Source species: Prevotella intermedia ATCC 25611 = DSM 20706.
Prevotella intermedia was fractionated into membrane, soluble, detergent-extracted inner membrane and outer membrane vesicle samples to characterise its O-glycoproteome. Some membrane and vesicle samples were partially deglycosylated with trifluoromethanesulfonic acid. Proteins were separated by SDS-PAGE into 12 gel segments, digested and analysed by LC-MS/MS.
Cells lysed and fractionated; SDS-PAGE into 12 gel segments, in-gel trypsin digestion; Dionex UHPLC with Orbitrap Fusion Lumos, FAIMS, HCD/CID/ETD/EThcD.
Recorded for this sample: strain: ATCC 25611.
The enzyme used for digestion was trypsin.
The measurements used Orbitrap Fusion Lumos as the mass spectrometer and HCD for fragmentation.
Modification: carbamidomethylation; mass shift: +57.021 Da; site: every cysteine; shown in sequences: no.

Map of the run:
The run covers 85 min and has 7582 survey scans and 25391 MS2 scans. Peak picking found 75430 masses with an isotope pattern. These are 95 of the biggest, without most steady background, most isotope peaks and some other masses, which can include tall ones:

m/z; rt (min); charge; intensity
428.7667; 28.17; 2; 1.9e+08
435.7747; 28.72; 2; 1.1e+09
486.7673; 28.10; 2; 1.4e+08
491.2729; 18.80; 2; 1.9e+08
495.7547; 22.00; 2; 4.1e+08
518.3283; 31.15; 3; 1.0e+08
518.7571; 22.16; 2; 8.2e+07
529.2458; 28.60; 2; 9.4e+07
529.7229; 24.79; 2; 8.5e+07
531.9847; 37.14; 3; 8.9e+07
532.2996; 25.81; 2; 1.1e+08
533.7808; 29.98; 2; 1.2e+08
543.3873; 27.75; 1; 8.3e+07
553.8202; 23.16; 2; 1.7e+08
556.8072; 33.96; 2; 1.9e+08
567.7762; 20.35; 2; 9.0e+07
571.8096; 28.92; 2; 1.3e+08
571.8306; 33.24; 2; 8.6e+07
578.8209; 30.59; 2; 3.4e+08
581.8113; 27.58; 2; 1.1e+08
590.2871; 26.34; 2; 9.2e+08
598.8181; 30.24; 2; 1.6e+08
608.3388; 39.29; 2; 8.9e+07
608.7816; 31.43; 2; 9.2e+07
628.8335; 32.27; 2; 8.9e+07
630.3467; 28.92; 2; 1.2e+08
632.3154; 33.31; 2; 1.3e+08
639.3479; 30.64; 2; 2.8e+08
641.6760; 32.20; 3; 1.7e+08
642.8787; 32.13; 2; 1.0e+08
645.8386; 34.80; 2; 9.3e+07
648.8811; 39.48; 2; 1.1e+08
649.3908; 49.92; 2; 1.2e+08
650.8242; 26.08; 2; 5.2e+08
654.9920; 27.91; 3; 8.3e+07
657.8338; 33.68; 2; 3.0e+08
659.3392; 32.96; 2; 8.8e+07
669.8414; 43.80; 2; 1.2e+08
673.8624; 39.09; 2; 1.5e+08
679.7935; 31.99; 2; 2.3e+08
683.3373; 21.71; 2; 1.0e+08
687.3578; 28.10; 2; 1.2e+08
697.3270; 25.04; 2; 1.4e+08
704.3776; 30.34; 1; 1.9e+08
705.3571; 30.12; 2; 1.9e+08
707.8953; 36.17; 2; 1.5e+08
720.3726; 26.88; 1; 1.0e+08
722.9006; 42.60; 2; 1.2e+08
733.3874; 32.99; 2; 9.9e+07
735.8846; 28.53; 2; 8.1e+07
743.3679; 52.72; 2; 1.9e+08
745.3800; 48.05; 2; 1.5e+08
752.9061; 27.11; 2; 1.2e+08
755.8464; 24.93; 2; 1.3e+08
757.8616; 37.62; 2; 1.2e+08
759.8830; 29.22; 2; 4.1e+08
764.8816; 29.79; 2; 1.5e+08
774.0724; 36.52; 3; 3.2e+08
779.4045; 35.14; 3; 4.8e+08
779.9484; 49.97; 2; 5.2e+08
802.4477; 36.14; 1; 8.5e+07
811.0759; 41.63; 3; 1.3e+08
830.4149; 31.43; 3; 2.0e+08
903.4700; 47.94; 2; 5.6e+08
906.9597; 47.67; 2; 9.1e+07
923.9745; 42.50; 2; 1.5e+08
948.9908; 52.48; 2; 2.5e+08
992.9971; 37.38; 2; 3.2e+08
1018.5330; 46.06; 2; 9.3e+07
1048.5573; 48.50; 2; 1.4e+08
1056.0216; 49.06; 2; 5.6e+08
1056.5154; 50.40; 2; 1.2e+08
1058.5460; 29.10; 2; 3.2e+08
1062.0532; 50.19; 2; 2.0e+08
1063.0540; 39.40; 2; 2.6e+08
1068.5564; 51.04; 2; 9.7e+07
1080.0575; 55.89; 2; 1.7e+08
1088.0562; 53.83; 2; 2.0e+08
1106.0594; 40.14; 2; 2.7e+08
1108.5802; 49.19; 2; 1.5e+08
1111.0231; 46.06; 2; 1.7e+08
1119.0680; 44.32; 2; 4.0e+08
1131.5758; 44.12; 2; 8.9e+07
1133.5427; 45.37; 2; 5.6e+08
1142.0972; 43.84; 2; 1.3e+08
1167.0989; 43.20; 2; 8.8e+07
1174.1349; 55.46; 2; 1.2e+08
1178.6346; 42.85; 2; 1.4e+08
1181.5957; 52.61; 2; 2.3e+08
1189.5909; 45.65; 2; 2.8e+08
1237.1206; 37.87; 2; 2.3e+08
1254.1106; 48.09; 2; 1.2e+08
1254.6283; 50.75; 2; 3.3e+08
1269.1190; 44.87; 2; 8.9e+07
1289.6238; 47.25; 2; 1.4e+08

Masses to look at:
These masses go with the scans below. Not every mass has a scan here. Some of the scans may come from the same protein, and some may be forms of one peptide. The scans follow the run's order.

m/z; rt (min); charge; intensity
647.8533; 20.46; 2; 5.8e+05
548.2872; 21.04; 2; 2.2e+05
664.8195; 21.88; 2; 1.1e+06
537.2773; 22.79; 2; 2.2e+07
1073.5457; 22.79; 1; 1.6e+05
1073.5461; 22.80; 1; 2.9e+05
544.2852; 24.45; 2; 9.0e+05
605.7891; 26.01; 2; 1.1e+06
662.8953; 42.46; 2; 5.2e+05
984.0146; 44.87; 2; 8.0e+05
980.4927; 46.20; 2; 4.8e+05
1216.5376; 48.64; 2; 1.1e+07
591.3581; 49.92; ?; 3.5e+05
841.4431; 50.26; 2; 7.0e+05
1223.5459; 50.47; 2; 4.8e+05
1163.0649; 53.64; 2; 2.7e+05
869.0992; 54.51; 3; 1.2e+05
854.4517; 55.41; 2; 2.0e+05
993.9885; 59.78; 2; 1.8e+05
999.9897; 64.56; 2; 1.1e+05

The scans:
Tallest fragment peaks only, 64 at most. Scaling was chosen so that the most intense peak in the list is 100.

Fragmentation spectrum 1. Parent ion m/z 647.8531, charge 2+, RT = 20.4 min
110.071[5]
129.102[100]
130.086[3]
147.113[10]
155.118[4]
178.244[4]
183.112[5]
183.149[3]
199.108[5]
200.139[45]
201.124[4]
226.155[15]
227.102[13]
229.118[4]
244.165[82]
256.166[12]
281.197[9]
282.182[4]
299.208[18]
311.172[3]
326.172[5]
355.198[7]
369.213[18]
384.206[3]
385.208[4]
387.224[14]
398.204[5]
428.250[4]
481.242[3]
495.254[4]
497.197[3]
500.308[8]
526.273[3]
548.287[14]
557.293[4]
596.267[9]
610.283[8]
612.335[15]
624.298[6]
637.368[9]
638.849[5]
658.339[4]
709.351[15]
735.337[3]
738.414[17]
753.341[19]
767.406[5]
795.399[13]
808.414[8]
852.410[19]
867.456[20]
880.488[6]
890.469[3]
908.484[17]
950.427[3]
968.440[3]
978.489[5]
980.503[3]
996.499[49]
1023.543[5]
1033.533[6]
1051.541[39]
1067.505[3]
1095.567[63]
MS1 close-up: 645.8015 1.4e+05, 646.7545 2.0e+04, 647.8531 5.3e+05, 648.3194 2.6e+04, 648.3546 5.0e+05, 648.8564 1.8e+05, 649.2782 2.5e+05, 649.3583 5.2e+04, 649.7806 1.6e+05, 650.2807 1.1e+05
Interpretation: AKVEETHIE(me)PK
Confidence: fairly high, 90%
Close rivals: none
Annotated peaks:
ion	m/z
Imm-H	110.071
y1-H2O	129.102
y1-NH3	130.086
y1	147.113
b2-NH3	183.112
b2	200.139
internal VE-CO	201.124
y2-H2O	226.155
internal VE	229.118
y2	244.165
b3-H2O	281.197
b3-NH3	282.182
b3	299.208
y3-H2O	369.213
y3	387.224
b7^2	398.204
b4	428.250
internal ETHI	481.242
internal THIE(me)	495.254
internal EETH	497.197
y4	500.308
b9^2	526.273
y9^2	548.287
b5	557.293
y10^2	612.335
y5	637.368
prec-H2O^2	638.849
b6	658.339
y6	738.414
a7	767.406
b7	795.399
y7	867.456
a8	880.488
b8-H2O	890.469
b8	908.484
y8-H2O	978.489
y8	996.499
a9	1023.543
b9-H2O	1033.533
b9	1051.541
y9	1095.567

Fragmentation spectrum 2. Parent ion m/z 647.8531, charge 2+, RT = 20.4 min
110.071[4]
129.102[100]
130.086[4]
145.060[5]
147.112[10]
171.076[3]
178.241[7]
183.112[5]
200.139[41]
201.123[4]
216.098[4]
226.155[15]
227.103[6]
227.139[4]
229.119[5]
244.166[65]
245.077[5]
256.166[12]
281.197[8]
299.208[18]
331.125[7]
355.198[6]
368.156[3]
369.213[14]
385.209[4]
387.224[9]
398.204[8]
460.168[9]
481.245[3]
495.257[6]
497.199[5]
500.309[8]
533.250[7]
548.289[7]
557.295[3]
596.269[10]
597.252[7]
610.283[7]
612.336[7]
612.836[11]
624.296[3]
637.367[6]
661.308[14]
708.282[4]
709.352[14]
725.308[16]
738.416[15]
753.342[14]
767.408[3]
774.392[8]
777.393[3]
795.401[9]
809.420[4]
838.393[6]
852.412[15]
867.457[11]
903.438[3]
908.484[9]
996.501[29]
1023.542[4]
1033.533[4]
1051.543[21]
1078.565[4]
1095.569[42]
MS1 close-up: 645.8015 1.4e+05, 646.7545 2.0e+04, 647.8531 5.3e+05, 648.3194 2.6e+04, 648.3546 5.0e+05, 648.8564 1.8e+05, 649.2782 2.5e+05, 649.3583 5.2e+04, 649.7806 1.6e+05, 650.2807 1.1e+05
The same precursor as scan 1 and at about the same time. The peaks in common include that scan's y4, y5, y6, y7, y8, y9, y9^2 and y10^2.
Interpretation: AKVEETHIE(me)PK
Confidence: fairly high, 90%
Close rivals: none
Annotated peaks:
ion	m/z
Imm-H	110.071
y1-H2O	129.102
y1-NH3	130.086
y1	147.112
b2-NH3	183.112
b2	200.139
internal VE-CO	201.123
y2-H2O	226.155
y2-NH3	227.139
internal VE	229.119
y2	244.166
b3-H2O	281.197
b3	299.208
internal ETH	368.156
y3-H2O	369.213
y3	387.224
b7^2	398.204
internal THIE(me)	495.257
internal EETH	497.199
y4	500.309
y9^2	548.289
b5	557.295
y10^2	612.336
y5	637.367
y6	738.416
a7	767.408
b7-H2O	777.393
b7	795.401
y7	867.457
b8	908.484
y8	996.501
a9	1023.542
b9-H2O	1033.533
b9	1051.543
y9	1095.569

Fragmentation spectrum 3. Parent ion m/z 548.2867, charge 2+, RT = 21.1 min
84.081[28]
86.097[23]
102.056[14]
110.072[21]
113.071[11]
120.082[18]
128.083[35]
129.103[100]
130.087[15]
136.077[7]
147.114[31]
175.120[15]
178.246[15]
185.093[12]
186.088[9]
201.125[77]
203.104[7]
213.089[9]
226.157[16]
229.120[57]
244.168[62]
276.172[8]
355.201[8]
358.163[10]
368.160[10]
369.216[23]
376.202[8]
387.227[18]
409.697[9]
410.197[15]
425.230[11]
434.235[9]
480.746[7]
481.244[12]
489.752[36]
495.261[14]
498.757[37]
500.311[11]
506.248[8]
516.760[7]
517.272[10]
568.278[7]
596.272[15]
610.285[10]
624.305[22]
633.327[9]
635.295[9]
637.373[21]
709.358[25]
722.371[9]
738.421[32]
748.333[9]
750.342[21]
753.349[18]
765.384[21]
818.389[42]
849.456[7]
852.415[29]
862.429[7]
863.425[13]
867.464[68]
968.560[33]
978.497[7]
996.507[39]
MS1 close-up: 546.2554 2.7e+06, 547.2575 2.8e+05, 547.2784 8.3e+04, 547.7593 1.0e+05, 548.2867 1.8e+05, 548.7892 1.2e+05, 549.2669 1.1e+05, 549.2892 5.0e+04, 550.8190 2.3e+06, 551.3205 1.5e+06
Compared with scan 1, this peptide measures about 199.13 Da lighter. Recurring here: that scan's y1, y2, y3, y4, y5, y6, y7 and y8. Shifted by that mass: scan 1's b4 to 229.120 (b2 here), b5 to 358.163 (b3 here), b7 to 596.272 (b5 here), b8 to 709.358 (b6 here), b9 to 852.415 (b7 here).
Interpretation: VEETHIE(me)PK
Confidence: fairly high, 90%
Close rivals: none
Annotated peaks:
ion	m/z
Imm-K-NH3	84.081
Imm-L/I	86.097
Imm-E	102.056
Imm-H	110.072
y1-H2O	129.103
y1-NH3	130.087
y1	147.114
a2	201.125
y2-H2O	226.157
b2	229.120
y2	244.168
b3	358.163
internal ETH	368.160
y3-H2O	369.216
y3	387.227
y7-H2O^2	425.230
y7^2	434.235
internal ETHI	481.244
y8-H2O^2	489.752
internal THIE(me)	495.261
y8^2	498.757
y4	500.311
a5	568.278
b5	596.272
y5	637.373
b6	709.358
y6	738.421
y7-H2O	849.456
b7	852.415
y7	867.464
y8-H2O	978.497
y8	996.507

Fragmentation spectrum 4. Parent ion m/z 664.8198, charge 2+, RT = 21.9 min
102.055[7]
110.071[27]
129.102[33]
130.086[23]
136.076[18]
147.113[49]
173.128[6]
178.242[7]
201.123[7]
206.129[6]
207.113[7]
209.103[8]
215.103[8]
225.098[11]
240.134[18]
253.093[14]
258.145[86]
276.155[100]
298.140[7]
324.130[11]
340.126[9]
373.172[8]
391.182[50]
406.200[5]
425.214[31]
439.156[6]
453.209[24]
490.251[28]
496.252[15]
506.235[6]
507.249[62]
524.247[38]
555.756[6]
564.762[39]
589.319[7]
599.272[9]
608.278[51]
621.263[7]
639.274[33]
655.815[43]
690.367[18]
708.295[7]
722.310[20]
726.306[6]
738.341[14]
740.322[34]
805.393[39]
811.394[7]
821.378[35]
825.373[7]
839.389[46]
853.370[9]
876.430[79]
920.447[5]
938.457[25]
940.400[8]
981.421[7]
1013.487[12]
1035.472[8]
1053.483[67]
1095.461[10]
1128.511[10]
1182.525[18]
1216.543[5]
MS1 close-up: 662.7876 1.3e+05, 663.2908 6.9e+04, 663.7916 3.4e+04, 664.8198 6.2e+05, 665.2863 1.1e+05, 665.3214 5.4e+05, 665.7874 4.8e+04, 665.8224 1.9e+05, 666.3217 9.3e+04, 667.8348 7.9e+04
Interpretation: not identified

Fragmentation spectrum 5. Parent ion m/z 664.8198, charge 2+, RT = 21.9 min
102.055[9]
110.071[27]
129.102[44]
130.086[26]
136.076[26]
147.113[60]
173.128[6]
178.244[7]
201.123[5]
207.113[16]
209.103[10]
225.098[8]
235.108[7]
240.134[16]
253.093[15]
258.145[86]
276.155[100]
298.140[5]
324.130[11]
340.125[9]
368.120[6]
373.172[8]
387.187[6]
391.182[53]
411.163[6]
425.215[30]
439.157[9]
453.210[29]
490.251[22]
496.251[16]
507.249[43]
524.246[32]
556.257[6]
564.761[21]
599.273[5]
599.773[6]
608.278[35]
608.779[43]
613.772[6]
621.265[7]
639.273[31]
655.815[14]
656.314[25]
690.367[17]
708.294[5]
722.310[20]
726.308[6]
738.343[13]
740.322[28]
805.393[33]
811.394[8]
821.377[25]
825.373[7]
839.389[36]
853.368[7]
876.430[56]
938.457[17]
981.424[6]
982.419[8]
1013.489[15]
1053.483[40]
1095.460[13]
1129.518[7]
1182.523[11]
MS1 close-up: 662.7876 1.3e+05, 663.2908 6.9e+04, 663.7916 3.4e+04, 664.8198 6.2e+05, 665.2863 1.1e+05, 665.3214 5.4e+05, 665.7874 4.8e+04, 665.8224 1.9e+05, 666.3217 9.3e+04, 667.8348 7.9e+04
Interpretation: not identified

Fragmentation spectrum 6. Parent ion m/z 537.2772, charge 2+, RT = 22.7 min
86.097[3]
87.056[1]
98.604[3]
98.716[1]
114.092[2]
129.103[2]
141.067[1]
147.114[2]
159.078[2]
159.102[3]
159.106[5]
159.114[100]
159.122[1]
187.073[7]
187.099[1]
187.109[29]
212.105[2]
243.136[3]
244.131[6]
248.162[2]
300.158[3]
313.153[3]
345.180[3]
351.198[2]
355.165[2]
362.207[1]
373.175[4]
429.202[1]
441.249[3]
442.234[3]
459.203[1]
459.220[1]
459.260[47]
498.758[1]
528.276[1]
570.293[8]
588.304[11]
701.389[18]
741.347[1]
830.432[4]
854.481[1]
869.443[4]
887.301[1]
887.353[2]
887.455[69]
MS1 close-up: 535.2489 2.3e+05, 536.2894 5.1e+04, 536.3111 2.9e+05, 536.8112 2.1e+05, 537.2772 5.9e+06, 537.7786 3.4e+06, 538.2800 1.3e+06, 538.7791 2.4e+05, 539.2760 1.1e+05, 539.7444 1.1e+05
Interpretation: SVGEIEPNTK
Confidence: high, 99%
Close rivals: none
Annotated peaks:
ion	m/z
Imm-L/I	86.097
Imm-N	87.056
y1-H2O	129.103
y1	147.114
internal GE-CO	159.078
a2	159.114
internal GE	187.073
b2	187.109
internal PN	212.105
internal EI	243.136
b3	244.131
y2	248.162
internal GEI	300.158
internal PNT	313.153
y3-NH3	345.180
y6^2	351.198
b4-H2O	355.165
y3	362.207
b4	373.175
internal GEIE	429.202
y4-H2O	441.249
y4-NH3	442.234
y4	459.260
prec-H2O^2	528.276
y5-H2O	570.293
y5	588.304
y6	701.389
y7	830.432
y8-H2O	869.443
y8	887.455

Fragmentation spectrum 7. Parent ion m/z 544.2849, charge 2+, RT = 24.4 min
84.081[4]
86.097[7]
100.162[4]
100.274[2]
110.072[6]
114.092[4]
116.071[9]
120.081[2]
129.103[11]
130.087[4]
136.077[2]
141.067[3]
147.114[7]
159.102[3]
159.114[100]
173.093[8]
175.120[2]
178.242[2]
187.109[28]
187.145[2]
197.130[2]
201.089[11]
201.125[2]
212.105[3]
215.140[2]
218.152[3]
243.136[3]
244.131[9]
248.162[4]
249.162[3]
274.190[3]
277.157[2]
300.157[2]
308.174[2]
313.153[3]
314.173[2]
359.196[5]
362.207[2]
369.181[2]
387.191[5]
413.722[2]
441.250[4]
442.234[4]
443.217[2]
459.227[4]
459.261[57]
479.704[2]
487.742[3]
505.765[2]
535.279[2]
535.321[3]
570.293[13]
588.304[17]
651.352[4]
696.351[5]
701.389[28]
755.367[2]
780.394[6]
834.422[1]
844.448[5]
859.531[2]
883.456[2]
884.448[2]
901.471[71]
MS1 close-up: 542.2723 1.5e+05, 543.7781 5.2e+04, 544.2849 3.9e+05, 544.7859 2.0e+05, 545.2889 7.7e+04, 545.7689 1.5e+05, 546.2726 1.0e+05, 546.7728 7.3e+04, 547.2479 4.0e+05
Against scan 6, the neutral mass is about 14.02 Da heavier. Recurring here: scan 6's b2, b3, y1, y2, y3, y4, y5 and y6. Moved by the same mass: that scan's b4 to 387.191, y7 to 844.448, y8 to 901.471.
Interpretation: SVGE(me)IEPNTK
Confidence: fairly high, 90%
Close rivals: none
Annotated peaks:
ion	m/z
Imm-K-NH3	84.081
Imm-L/I	86.097
y1-H2O	129.103
y1-NH3	130.087
y1	147.114
a2	159.114
internal GE(me)-CO	173.093
b2	187.109
internal GE(me)	201.089
internal PN	212.105
internal IE-CO	215.140
internal IE	243.136
b3	244.131
y2	248.162
internal VGE(me)	300.157
internal PNT	313.153
internal GE(me)I	314.173
a4	359.196
y3	362.207
b4-H2O	369.181
b4	387.191
y7-H2O^2	413.722
y4-H2O	441.250
y4-NH3	442.234
internal GE(me)IE	443.217
y4	459.261
prec-H2O^2	535.279
y5-H2O	570.293
y5	588.304
y6	701.389
y7	844.448
y8-H2O	883.456
y8-NH3	884.448
y8	901.471

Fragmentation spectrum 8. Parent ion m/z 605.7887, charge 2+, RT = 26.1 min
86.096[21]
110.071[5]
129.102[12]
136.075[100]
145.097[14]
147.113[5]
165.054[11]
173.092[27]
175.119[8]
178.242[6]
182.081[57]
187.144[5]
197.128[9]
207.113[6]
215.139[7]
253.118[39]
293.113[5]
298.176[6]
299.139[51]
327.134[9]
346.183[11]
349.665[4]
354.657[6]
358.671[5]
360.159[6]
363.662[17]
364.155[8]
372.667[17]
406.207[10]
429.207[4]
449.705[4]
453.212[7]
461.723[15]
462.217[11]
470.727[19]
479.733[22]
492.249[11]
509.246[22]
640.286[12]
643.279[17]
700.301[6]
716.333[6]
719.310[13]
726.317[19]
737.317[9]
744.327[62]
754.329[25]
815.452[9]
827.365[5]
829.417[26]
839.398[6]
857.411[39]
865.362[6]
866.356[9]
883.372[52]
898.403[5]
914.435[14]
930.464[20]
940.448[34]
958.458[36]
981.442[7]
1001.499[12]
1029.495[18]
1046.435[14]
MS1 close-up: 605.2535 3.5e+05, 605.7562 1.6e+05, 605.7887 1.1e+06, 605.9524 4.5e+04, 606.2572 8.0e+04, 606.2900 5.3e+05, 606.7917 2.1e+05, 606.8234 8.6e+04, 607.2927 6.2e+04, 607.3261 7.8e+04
Interpretation: EREGGNTLTAY
Confidence: high, 99%
Close rivals: none
Annotated peaks:
ion	m/z
Imm-L/I	86.096
Imm-Y	136.075
internal TA-CO	145.097
internal TA	173.092
y1	182.081
internal TL-CO	187.144
internal TL-H2O	197.128
internal TL	215.139
y2	253.118
b7-H2O^2	363.662
b7-NH3^2	364.155
b7^2	372.667
b8^2	429.207
b9-H2O^2	470.727
b9^2	479.733
b6	643.279
a7	716.333
b7-H2O	726.317
b7	744.327
a8	829.417
b8-H2O	839.398
b8	857.411
a9	930.464
b9-H2O	940.448
b9	958.458
a10	1001.499
b10	1029.495

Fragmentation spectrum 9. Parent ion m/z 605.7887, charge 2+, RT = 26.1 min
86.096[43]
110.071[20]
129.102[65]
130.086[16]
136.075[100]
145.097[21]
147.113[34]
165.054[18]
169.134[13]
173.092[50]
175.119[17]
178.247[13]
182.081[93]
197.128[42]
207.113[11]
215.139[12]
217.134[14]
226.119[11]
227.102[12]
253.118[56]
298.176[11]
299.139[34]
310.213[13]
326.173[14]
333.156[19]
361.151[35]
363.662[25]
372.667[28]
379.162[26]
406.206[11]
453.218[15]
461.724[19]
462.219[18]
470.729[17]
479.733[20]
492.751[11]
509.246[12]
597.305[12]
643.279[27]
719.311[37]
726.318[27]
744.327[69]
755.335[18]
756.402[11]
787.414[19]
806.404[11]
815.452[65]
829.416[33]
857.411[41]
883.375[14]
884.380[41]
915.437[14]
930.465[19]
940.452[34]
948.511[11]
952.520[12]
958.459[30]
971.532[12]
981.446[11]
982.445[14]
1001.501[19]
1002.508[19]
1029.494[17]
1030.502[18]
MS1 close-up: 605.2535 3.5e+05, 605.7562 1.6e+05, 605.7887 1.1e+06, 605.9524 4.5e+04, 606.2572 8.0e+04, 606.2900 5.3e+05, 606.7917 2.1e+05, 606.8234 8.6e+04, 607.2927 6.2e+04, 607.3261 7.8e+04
The same precursor as scan 8 and at about the same time. Recurring here: scan 8's b7, b7^2, b8, b9, b9^2, b10, y1 and y2.
Interpretation: EREGGNTLTAY
Confidence: high, 99%
Close rivals: none
Annotated peaks:
ion	m/z
Imm-L/I	86.096
Imm-Y	136.075
y1	182.081
y2	253.118
b7-H2O^2	363.662
b7^2	372.667
b9-H2O^2	470.729
b9^2	479.733
b6	643.279
b7-H2O	726.318
b7	744.327
a8	829.416
b8	857.411
a9	930.465
b9-H2O	940.452
b9	958.459
a10	1001.501
a10 13C	1002.508
b10	1029.494
b10 13C	1030.502

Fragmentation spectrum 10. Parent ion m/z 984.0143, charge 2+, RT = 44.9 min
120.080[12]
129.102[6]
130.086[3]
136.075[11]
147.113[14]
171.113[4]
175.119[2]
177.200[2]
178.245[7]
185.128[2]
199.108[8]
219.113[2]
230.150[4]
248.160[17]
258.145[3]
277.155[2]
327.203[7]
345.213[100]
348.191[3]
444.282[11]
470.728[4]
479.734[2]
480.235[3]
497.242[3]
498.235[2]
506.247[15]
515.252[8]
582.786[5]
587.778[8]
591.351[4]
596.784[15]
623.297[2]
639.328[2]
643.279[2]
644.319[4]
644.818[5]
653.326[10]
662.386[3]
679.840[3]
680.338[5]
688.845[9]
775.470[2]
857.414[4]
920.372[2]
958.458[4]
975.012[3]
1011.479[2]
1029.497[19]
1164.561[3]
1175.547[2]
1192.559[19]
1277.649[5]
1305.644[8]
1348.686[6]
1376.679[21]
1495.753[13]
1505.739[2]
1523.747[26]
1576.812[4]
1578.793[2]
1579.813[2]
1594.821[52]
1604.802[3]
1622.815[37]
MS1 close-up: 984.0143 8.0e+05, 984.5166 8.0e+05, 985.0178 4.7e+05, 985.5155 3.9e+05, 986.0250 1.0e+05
Compared with scan 8, the neutral mass is about 756.45 Da heavier. Shared peaks include scan 8's b6, b8, b9, b9^2 and b10.
Interpretation: EREGGNTLTAYLAFVPTK
Confidence: high, 99%
Close rivals: none
Annotated peaks:
ion	m/z
Imm-F	120.080
y1-H2O	129.102
y1-NH3	130.086
Imm-Y	136.075
y1	147.113
internal PT-CO	171.113
internal LA	185.128
internal PT	199.108
internal AF	219.113
y2-H2O	230.150
y2	248.160
internal YL	277.155
y3-H2O	327.203
y3	345.213
internal AYL	348.191
y4	444.282
b9-H2O^2	470.728
b9^2	479.734
b10-H2O^2	506.247
b10^2	515.252
b11-H2O^2	587.778
y5	591.351
b11^2	596.784
b6	643.279
b12-H2O^2	644.319
b12-NH3^2	644.818
b12^2	653.326
y6	662.386
b13-H2O^2	679.840
b13-NH3^2	680.338
b13^2	688.845
y7	775.470
b8	857.414
b9	958.458
prec-H2O^2	975.012
b10-H2O	1011.479
b10	1029.497
a11	1164.561
b11	1192.559
a12	1277.649
b12	1305.644
a13	1348.686
b13	1376.679
a14	1495.753
b14-H2O	1505.739
b14	1523.747
a15	1594.821
b15-H2O	1604.802
b15	1622.815

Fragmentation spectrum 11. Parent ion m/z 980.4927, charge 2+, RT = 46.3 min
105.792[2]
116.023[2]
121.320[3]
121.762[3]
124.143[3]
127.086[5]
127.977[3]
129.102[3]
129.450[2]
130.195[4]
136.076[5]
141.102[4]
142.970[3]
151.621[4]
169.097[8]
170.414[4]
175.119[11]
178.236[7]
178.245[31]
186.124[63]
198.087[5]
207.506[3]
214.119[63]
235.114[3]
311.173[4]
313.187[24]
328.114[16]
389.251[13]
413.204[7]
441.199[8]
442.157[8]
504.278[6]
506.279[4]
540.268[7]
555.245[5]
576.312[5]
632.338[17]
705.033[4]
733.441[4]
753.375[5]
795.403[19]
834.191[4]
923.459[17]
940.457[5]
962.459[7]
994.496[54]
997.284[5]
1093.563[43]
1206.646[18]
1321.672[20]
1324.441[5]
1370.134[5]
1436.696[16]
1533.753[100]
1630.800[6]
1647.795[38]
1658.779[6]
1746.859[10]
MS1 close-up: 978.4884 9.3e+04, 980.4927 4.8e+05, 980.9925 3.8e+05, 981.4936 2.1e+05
Interpretation: NVVNPDDIVAQYGADTLR
Confidence: high, 99%
Close rivals: none
Annotated peaks:
ion	m/z
Imm-Y	136.076
y1	175.119
a2	186.124
b2	214.119
internal VNP	311.173
b3	313.187
internal PDD	328.114
y3	389.251
internal PDDI	441.199
internal NPDD	442.157
y4	504.278
internal PDDIV	540.268
y6	632.338
y7	795.403
y8	923.459
y9	994.496
y10	1093.563
y11	1206.646
y12	1321.672
y13	1436.696
y14	1533.753
y15	1647.795
y16	1746.859

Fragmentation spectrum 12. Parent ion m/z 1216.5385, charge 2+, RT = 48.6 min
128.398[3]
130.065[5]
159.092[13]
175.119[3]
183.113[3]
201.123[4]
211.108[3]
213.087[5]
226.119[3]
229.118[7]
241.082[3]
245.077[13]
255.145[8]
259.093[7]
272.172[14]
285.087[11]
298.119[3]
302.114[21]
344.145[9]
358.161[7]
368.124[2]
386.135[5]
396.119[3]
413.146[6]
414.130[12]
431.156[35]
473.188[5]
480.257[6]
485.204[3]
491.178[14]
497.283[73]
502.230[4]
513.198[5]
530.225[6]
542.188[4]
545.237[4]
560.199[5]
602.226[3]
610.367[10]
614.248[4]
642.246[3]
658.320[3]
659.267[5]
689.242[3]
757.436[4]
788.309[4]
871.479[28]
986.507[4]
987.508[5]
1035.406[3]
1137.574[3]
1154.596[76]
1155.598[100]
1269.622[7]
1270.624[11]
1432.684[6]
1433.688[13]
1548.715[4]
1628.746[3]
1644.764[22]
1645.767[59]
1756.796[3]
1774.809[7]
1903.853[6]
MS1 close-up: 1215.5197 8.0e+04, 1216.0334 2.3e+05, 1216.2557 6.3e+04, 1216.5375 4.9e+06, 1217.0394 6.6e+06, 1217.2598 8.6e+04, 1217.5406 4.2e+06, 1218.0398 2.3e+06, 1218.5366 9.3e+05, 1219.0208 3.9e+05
Interpretation: WDEVEEPDYDPADNFIPQPR
Confidence: high, 99%
Close rivals: none
Annotated peaks:
ion	m/z
Imm-W	159.092
y1	175.119
internal EV-CO	201.123
internal EV-H2O	211.108
internal PD	213.087
internal PQ	226.119
internal EV	229.118
internal EE-H2O	241.082
internal DE	245.077
y2-NH3	255.145
internal EE	259.093
y2	272.172
b2	302.114
internal DEV	344.145
internal EVE	358.161
b3-H2O	413.146
b3	431.156
internal DEVE	473.188
y4-NH3	480.257
internal PDYD	491.178
y4	497.283
a4	502.230
b4	530.225
internal PADNF	545.237
y5	610.367
internal PADNFI	658.320
b5	659.267
y6	757.436
b6	788.309
y7	871.479
y8	986.507
y10-NH3	1137.574
y10	1154.596
y10 13C	1155.598
y11	1269.622
y11 13C	1270.624
y12	1432.684
y14	1644.764
y15-NH3	1756.796

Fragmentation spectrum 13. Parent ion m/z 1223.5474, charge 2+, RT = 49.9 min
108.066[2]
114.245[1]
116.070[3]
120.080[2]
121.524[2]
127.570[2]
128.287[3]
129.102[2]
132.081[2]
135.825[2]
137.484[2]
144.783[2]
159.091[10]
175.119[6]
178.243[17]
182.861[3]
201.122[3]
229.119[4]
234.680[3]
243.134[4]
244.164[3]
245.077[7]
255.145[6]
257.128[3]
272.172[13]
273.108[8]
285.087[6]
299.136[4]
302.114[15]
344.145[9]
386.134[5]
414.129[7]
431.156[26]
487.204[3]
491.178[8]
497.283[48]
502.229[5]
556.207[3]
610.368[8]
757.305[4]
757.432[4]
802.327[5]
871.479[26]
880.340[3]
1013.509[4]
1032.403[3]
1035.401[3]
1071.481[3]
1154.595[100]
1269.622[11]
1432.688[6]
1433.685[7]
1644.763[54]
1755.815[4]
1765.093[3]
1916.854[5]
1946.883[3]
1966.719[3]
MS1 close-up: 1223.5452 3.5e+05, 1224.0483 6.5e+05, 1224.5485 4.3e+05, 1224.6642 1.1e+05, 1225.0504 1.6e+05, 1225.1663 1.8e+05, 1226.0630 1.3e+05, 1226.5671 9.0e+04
Interpretation: unidentified

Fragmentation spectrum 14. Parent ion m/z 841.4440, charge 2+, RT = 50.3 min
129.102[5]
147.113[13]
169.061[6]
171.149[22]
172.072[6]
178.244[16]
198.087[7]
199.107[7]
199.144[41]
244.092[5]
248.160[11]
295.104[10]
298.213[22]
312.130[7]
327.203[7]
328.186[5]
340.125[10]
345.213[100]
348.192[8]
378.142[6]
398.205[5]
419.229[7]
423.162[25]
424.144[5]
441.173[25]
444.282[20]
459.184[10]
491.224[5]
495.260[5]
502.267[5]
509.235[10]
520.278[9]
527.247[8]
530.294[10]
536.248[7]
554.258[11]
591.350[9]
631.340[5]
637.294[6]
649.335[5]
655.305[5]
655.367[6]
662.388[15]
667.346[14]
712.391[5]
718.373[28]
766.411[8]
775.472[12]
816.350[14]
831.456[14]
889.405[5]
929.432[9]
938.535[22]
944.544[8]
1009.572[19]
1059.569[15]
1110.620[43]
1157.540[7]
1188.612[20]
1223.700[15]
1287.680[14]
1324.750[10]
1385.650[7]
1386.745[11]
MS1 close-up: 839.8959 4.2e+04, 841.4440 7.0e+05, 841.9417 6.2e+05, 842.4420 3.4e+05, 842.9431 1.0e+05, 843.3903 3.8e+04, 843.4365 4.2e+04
Against scan 10, the neutral mass is about 285.14 Da lighter. Recurring here: scan 10's y1, y2, y3, y4, y5, y6 and y7.
Interpretation: EGGNTLTAYLAFVPTK
Confidence: high, 99%
Close rivals: none
Annotated peaks:
ion	m/z
y1-H2O	129.102
y1	147.113
b2-H2O	169.061
internal GN	172.072
internal PT	199.107
b3	244.092
y2	248.160
y3-H2O	327.203
y3-NH3	328.186
b4-H2O	340.125
y3	345.213
internal AYL	348.192
internal AYLA	419.229
b5-H2O	441.173
y4	444.282
b5	459.184
internal YLAF	495.260
b6-H2O	554.258
y5	591.350
b7-H2O	655.305
y6	662.388
y7	775.472
b9-H2O	889.405
y8	938.535
y9	1009.572
y10	1110.620
y11	1223.700
y12	1324.750

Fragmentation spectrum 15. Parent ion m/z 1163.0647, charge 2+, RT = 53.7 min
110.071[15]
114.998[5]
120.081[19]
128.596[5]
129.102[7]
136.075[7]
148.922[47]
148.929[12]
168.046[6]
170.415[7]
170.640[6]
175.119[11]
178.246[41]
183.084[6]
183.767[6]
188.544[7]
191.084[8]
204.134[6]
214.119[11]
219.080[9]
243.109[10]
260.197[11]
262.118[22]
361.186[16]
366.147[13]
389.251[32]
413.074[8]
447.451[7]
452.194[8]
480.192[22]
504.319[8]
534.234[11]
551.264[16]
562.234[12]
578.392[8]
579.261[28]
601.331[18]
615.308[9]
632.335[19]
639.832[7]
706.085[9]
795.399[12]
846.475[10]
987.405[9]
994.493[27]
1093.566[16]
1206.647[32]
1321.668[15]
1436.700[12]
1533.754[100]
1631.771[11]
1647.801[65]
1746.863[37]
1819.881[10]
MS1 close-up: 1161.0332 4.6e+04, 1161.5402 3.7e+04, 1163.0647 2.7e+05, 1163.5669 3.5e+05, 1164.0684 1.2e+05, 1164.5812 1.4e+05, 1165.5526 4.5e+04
Relative to scan 11, the neutral mass is about 365.14 Da heavier. The peaks in common include scan 11's y9, y10, y11, y12, y13, y14, y15 and y16. Shifted by that mass: that scan's b2 to 579.261 (b5 here).
Interpretation: SMFNVVNPDDIVAQYGADTLR
Confidence: high, 99%
Close rivals: none
Annotated peaks:
ion	m/z
Imm-F	120.081
Imm-Y	136.075
y1	175.119
a2	191.084
internal NV	214.119
b2	219.080
internal FN	262.118
internal FNV	361.186
b3	366.147
y3	389.251
a4	452.194
b4	480.192
a5	551.264
b5-NH3	562.234
b5	579.261
y6-NH3	615.308
y6	632.335
y7	795.399
y9	994.493
y10	1093.566
y11	1206.647
y12	1321.668
y13	1436.700
y14	1533.754
y15	1647.801
y16	1746.863

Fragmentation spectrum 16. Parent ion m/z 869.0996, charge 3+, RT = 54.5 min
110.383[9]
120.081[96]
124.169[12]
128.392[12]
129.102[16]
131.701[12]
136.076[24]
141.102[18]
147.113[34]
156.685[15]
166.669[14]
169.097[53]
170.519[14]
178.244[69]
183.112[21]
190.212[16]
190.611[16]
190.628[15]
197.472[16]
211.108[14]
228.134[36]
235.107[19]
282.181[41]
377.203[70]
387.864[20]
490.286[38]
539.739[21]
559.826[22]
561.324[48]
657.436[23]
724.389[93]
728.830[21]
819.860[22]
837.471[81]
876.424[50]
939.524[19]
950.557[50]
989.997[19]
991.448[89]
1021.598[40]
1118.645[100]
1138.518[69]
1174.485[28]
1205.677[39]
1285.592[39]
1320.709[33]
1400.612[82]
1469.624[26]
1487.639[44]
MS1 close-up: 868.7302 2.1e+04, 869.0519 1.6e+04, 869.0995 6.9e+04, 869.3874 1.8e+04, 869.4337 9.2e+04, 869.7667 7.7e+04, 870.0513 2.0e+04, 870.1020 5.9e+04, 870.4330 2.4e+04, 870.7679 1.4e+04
Interpretation: LNTFREN(deam)DFFDSPALLYAITEK
Confidence: fairly high, 95%
Close rivals: none
Annotated peaks:
ion	m/z
Imm-F	120.081
y1-H2O	129.102
Imm-Y	136.076
internal PA-CO	141.102
y1	147.113
internal PA	169.097
b2-NH3	211.108
b2	228.134
internal YA	235.107
internal PAL	282.181
y3	377.203
y4	490.286
y10^2	559.826
y5	561.324
y6	724.389
b14-NH3^2	819.860
y7	837.471
b7	876.424
y8	950.557
b8	991.448
y9	1021.598
y10	1118.645
b9	1138.518
y11	1205.677
b10	1285.592
y12	1320.709
b11	1400.612
b12-H2O	1469.624
b12	1487.639

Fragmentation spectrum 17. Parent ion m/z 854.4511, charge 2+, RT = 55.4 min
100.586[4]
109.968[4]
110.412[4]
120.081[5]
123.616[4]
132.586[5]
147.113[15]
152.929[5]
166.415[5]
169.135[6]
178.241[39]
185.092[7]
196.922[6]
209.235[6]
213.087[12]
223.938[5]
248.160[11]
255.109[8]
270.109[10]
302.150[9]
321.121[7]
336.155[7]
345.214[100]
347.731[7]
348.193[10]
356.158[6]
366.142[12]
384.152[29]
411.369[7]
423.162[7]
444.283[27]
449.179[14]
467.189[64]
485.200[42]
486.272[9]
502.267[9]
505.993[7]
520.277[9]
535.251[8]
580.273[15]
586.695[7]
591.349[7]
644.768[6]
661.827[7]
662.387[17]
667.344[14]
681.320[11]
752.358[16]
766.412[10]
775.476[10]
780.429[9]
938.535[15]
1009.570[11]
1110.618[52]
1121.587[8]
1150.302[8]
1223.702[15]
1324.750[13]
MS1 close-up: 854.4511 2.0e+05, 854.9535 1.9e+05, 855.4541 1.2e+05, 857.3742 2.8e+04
Against scan 14, this peptide measures about 26.01 Da heavier. Shared peaks include scan 14's y5, y6, y7, y8, y9, y10, y11 and y12. Shifted by that mass: that scan's b3 to 270.109, b5 to 485.200.
Interpretation: (+26)-EGGNTLTAYLAFVPTK
Confidence: fairly high, 90%
Close rivals: none
Annotated peaks:
ion	m/z
Imm-F	120.081
y1	147.113
a2	185.092
b2	213.087
y2	248.160
b3	270.109
internal TAY	336.155
y3	345.214
internal AYL	348.193
a4	356.158
b4-H2O	366.142
b4	384.152
y4	444.283
b5-H2O	467.189
b5	485.200
b6-H2O	580.273
y5	591.349
y6	662.387
b7-H2O	681.320
b8-H2O	752.358
y7	775.476
y8	938.535
y9	1009.570
y10	1110.618
y11	1223.702
y12	1324.750

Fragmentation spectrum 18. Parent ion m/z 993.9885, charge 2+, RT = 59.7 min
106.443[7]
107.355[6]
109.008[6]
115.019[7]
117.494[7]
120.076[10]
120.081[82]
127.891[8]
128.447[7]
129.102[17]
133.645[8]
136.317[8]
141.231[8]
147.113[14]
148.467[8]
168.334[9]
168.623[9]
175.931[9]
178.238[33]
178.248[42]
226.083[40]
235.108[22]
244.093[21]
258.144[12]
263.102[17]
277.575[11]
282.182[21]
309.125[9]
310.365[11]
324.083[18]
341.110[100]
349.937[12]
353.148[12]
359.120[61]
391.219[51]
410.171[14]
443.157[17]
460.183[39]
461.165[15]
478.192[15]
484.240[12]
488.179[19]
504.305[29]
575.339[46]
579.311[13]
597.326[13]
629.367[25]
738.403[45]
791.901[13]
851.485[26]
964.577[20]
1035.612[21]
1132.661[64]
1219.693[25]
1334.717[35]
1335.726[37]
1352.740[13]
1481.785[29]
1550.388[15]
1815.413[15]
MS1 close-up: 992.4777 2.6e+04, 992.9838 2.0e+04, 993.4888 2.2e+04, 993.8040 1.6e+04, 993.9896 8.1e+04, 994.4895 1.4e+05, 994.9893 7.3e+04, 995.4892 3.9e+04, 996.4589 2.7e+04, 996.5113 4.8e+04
Interpretation: ENDFFDSPALLYAITE(me)K
Confidence: medium, 75%
Close rivals: none
Annotated peaks:
ion	m/z
Imm-F	120.081
y1-H2O	129.102
y1	147.113
b2-H2O	226.083
internal YA	235.108
b2	244.093
internal DF	263.102
internal PAL	282.182
b3-H2O	341.110
b3	359.120
y3	391.219
internal DFF	410.171
b4-H2O	488.179
y4	504.305
y5	575.339
internal PALLYA	629.367
y6	738.403
y7	851.485
y8	964.577
y9	1035.612
y10	1132.661
y11	1219.693
y12	1334.717
y12 13C	1335.726
y13	1481.785

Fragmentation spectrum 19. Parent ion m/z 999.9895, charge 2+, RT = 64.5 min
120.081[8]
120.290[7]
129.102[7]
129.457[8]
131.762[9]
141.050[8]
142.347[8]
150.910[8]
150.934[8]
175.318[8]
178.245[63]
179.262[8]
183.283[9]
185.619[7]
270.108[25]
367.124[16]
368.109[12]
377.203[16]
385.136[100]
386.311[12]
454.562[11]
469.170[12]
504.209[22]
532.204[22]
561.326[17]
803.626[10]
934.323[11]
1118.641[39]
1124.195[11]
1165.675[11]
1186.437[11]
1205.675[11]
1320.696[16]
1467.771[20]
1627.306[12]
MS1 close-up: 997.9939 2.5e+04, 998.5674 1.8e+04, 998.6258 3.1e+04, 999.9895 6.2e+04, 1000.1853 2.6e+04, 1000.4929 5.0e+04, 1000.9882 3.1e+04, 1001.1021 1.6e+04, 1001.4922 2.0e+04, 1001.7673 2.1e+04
Against scan 16, the neutral mass is about 606.31 Da lighter. Recurring here: that scan's y3, y5, y10, y11 and y12. Moved by the same mass: that scan's b7 to 270.108 (b2 here), b8 to 385.136 (b3 here), b9 to 532.204 (b4 here).
Interpretation: (+26)-ENDFFDSPALLYAITEK
Confidence: fairly high, 85%
Close rivals: none
Annotated peaks:
ion	m/z
Imm-F	120.081
y1-H2O	129.102
b2	270.108
b3-H2O	367.124
b3-NH3	368.109
y3	377.203
b3	385.136
a4	504.209
b4	532.204
y5	561.326
y10	1118.641
y11	1205.675
y12	1320.696
y13	1467.771

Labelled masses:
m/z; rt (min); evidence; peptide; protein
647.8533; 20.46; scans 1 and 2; AKVEETHIE(me)PK; DUF2027 domain-containing protein (A0A2D3NAD1)
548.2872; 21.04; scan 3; VEETHIE(me)PK; DUF2027 domain-containing protein (A0A2D3NAD1)
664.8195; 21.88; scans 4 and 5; unknown; -
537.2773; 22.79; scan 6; SVGEIEPNTK; DUF2027 domain-containing protein (A0A2D3NAD1)
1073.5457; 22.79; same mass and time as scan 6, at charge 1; SVGEIEPNTK; DUF2027 domain-containing protein (A0A2D3NAD1)
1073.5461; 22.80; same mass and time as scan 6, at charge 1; SVGEIEPNTK; DUF2027 domain-containing protein (A0A2D3NAD1)
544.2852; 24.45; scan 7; SVGE(me)IEPNTK; DUF2027 domain-containing protein (A0A2D3NAD1)
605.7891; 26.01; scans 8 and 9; EREGGNTLTAY; DUF2027 domain-containing protein (A0A2D3NAD1)
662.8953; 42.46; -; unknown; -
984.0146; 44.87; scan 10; EREGGNTLTAYLAFVPTK; DUF2027 domain-containing protein (A0A2D3NAD1)
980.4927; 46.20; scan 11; NVVNPDDIVAQYGADTLR; leuS
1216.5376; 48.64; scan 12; WDEVEEPDYDPADNFIPQPR; DUF2027 domain-containing protein (A0A2D3NAD1)
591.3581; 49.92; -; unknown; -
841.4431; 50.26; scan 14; EGGNTLTAYLAFVPTK; DUF2027 domain-containing protein (A0A2D3NAD1)
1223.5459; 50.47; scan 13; unknown; -
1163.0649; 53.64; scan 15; SMFNVVNPDDIVAQYGADTLR; leuS
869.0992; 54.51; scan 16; LNTFREN(deam)DFFDSPALLYAITEK; DUF2027 domain-containing protein (A0A2D3NAD1)
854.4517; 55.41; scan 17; (+26)-EGGNTLTAYLAFVPTK; DUF2027 domain-containing protein (A0A2D3NAD1)
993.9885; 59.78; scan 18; ENDFFDSPALLYAITE(me)K (uncertain); DUF2027 domain-containing protein (A0A2D3NAD1), if the peptide is right
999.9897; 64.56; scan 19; (+26)-ENDFFDSPALLYAITEK; DUF2027 domain-containing protein (A0A2D3NAD1)

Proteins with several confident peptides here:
- Scans 1, 2, 3, 6, 7, 8, 9, 10, 12, 14, 16, 17 and 19: 9 peptides of DUF2027 domain-containing protein (CTM50_04270, A0A2D3NAD1). These scans cover residues 91-128, 165-174 and 224-256 of its 396 residues. Scan 18 may belong here too.
- Scans 11 and 15: 2 peptides of Leucine--tRNA ligase (leuS, A0A2D3NEU1). These scans cover residues 731-751 of its 949 residues.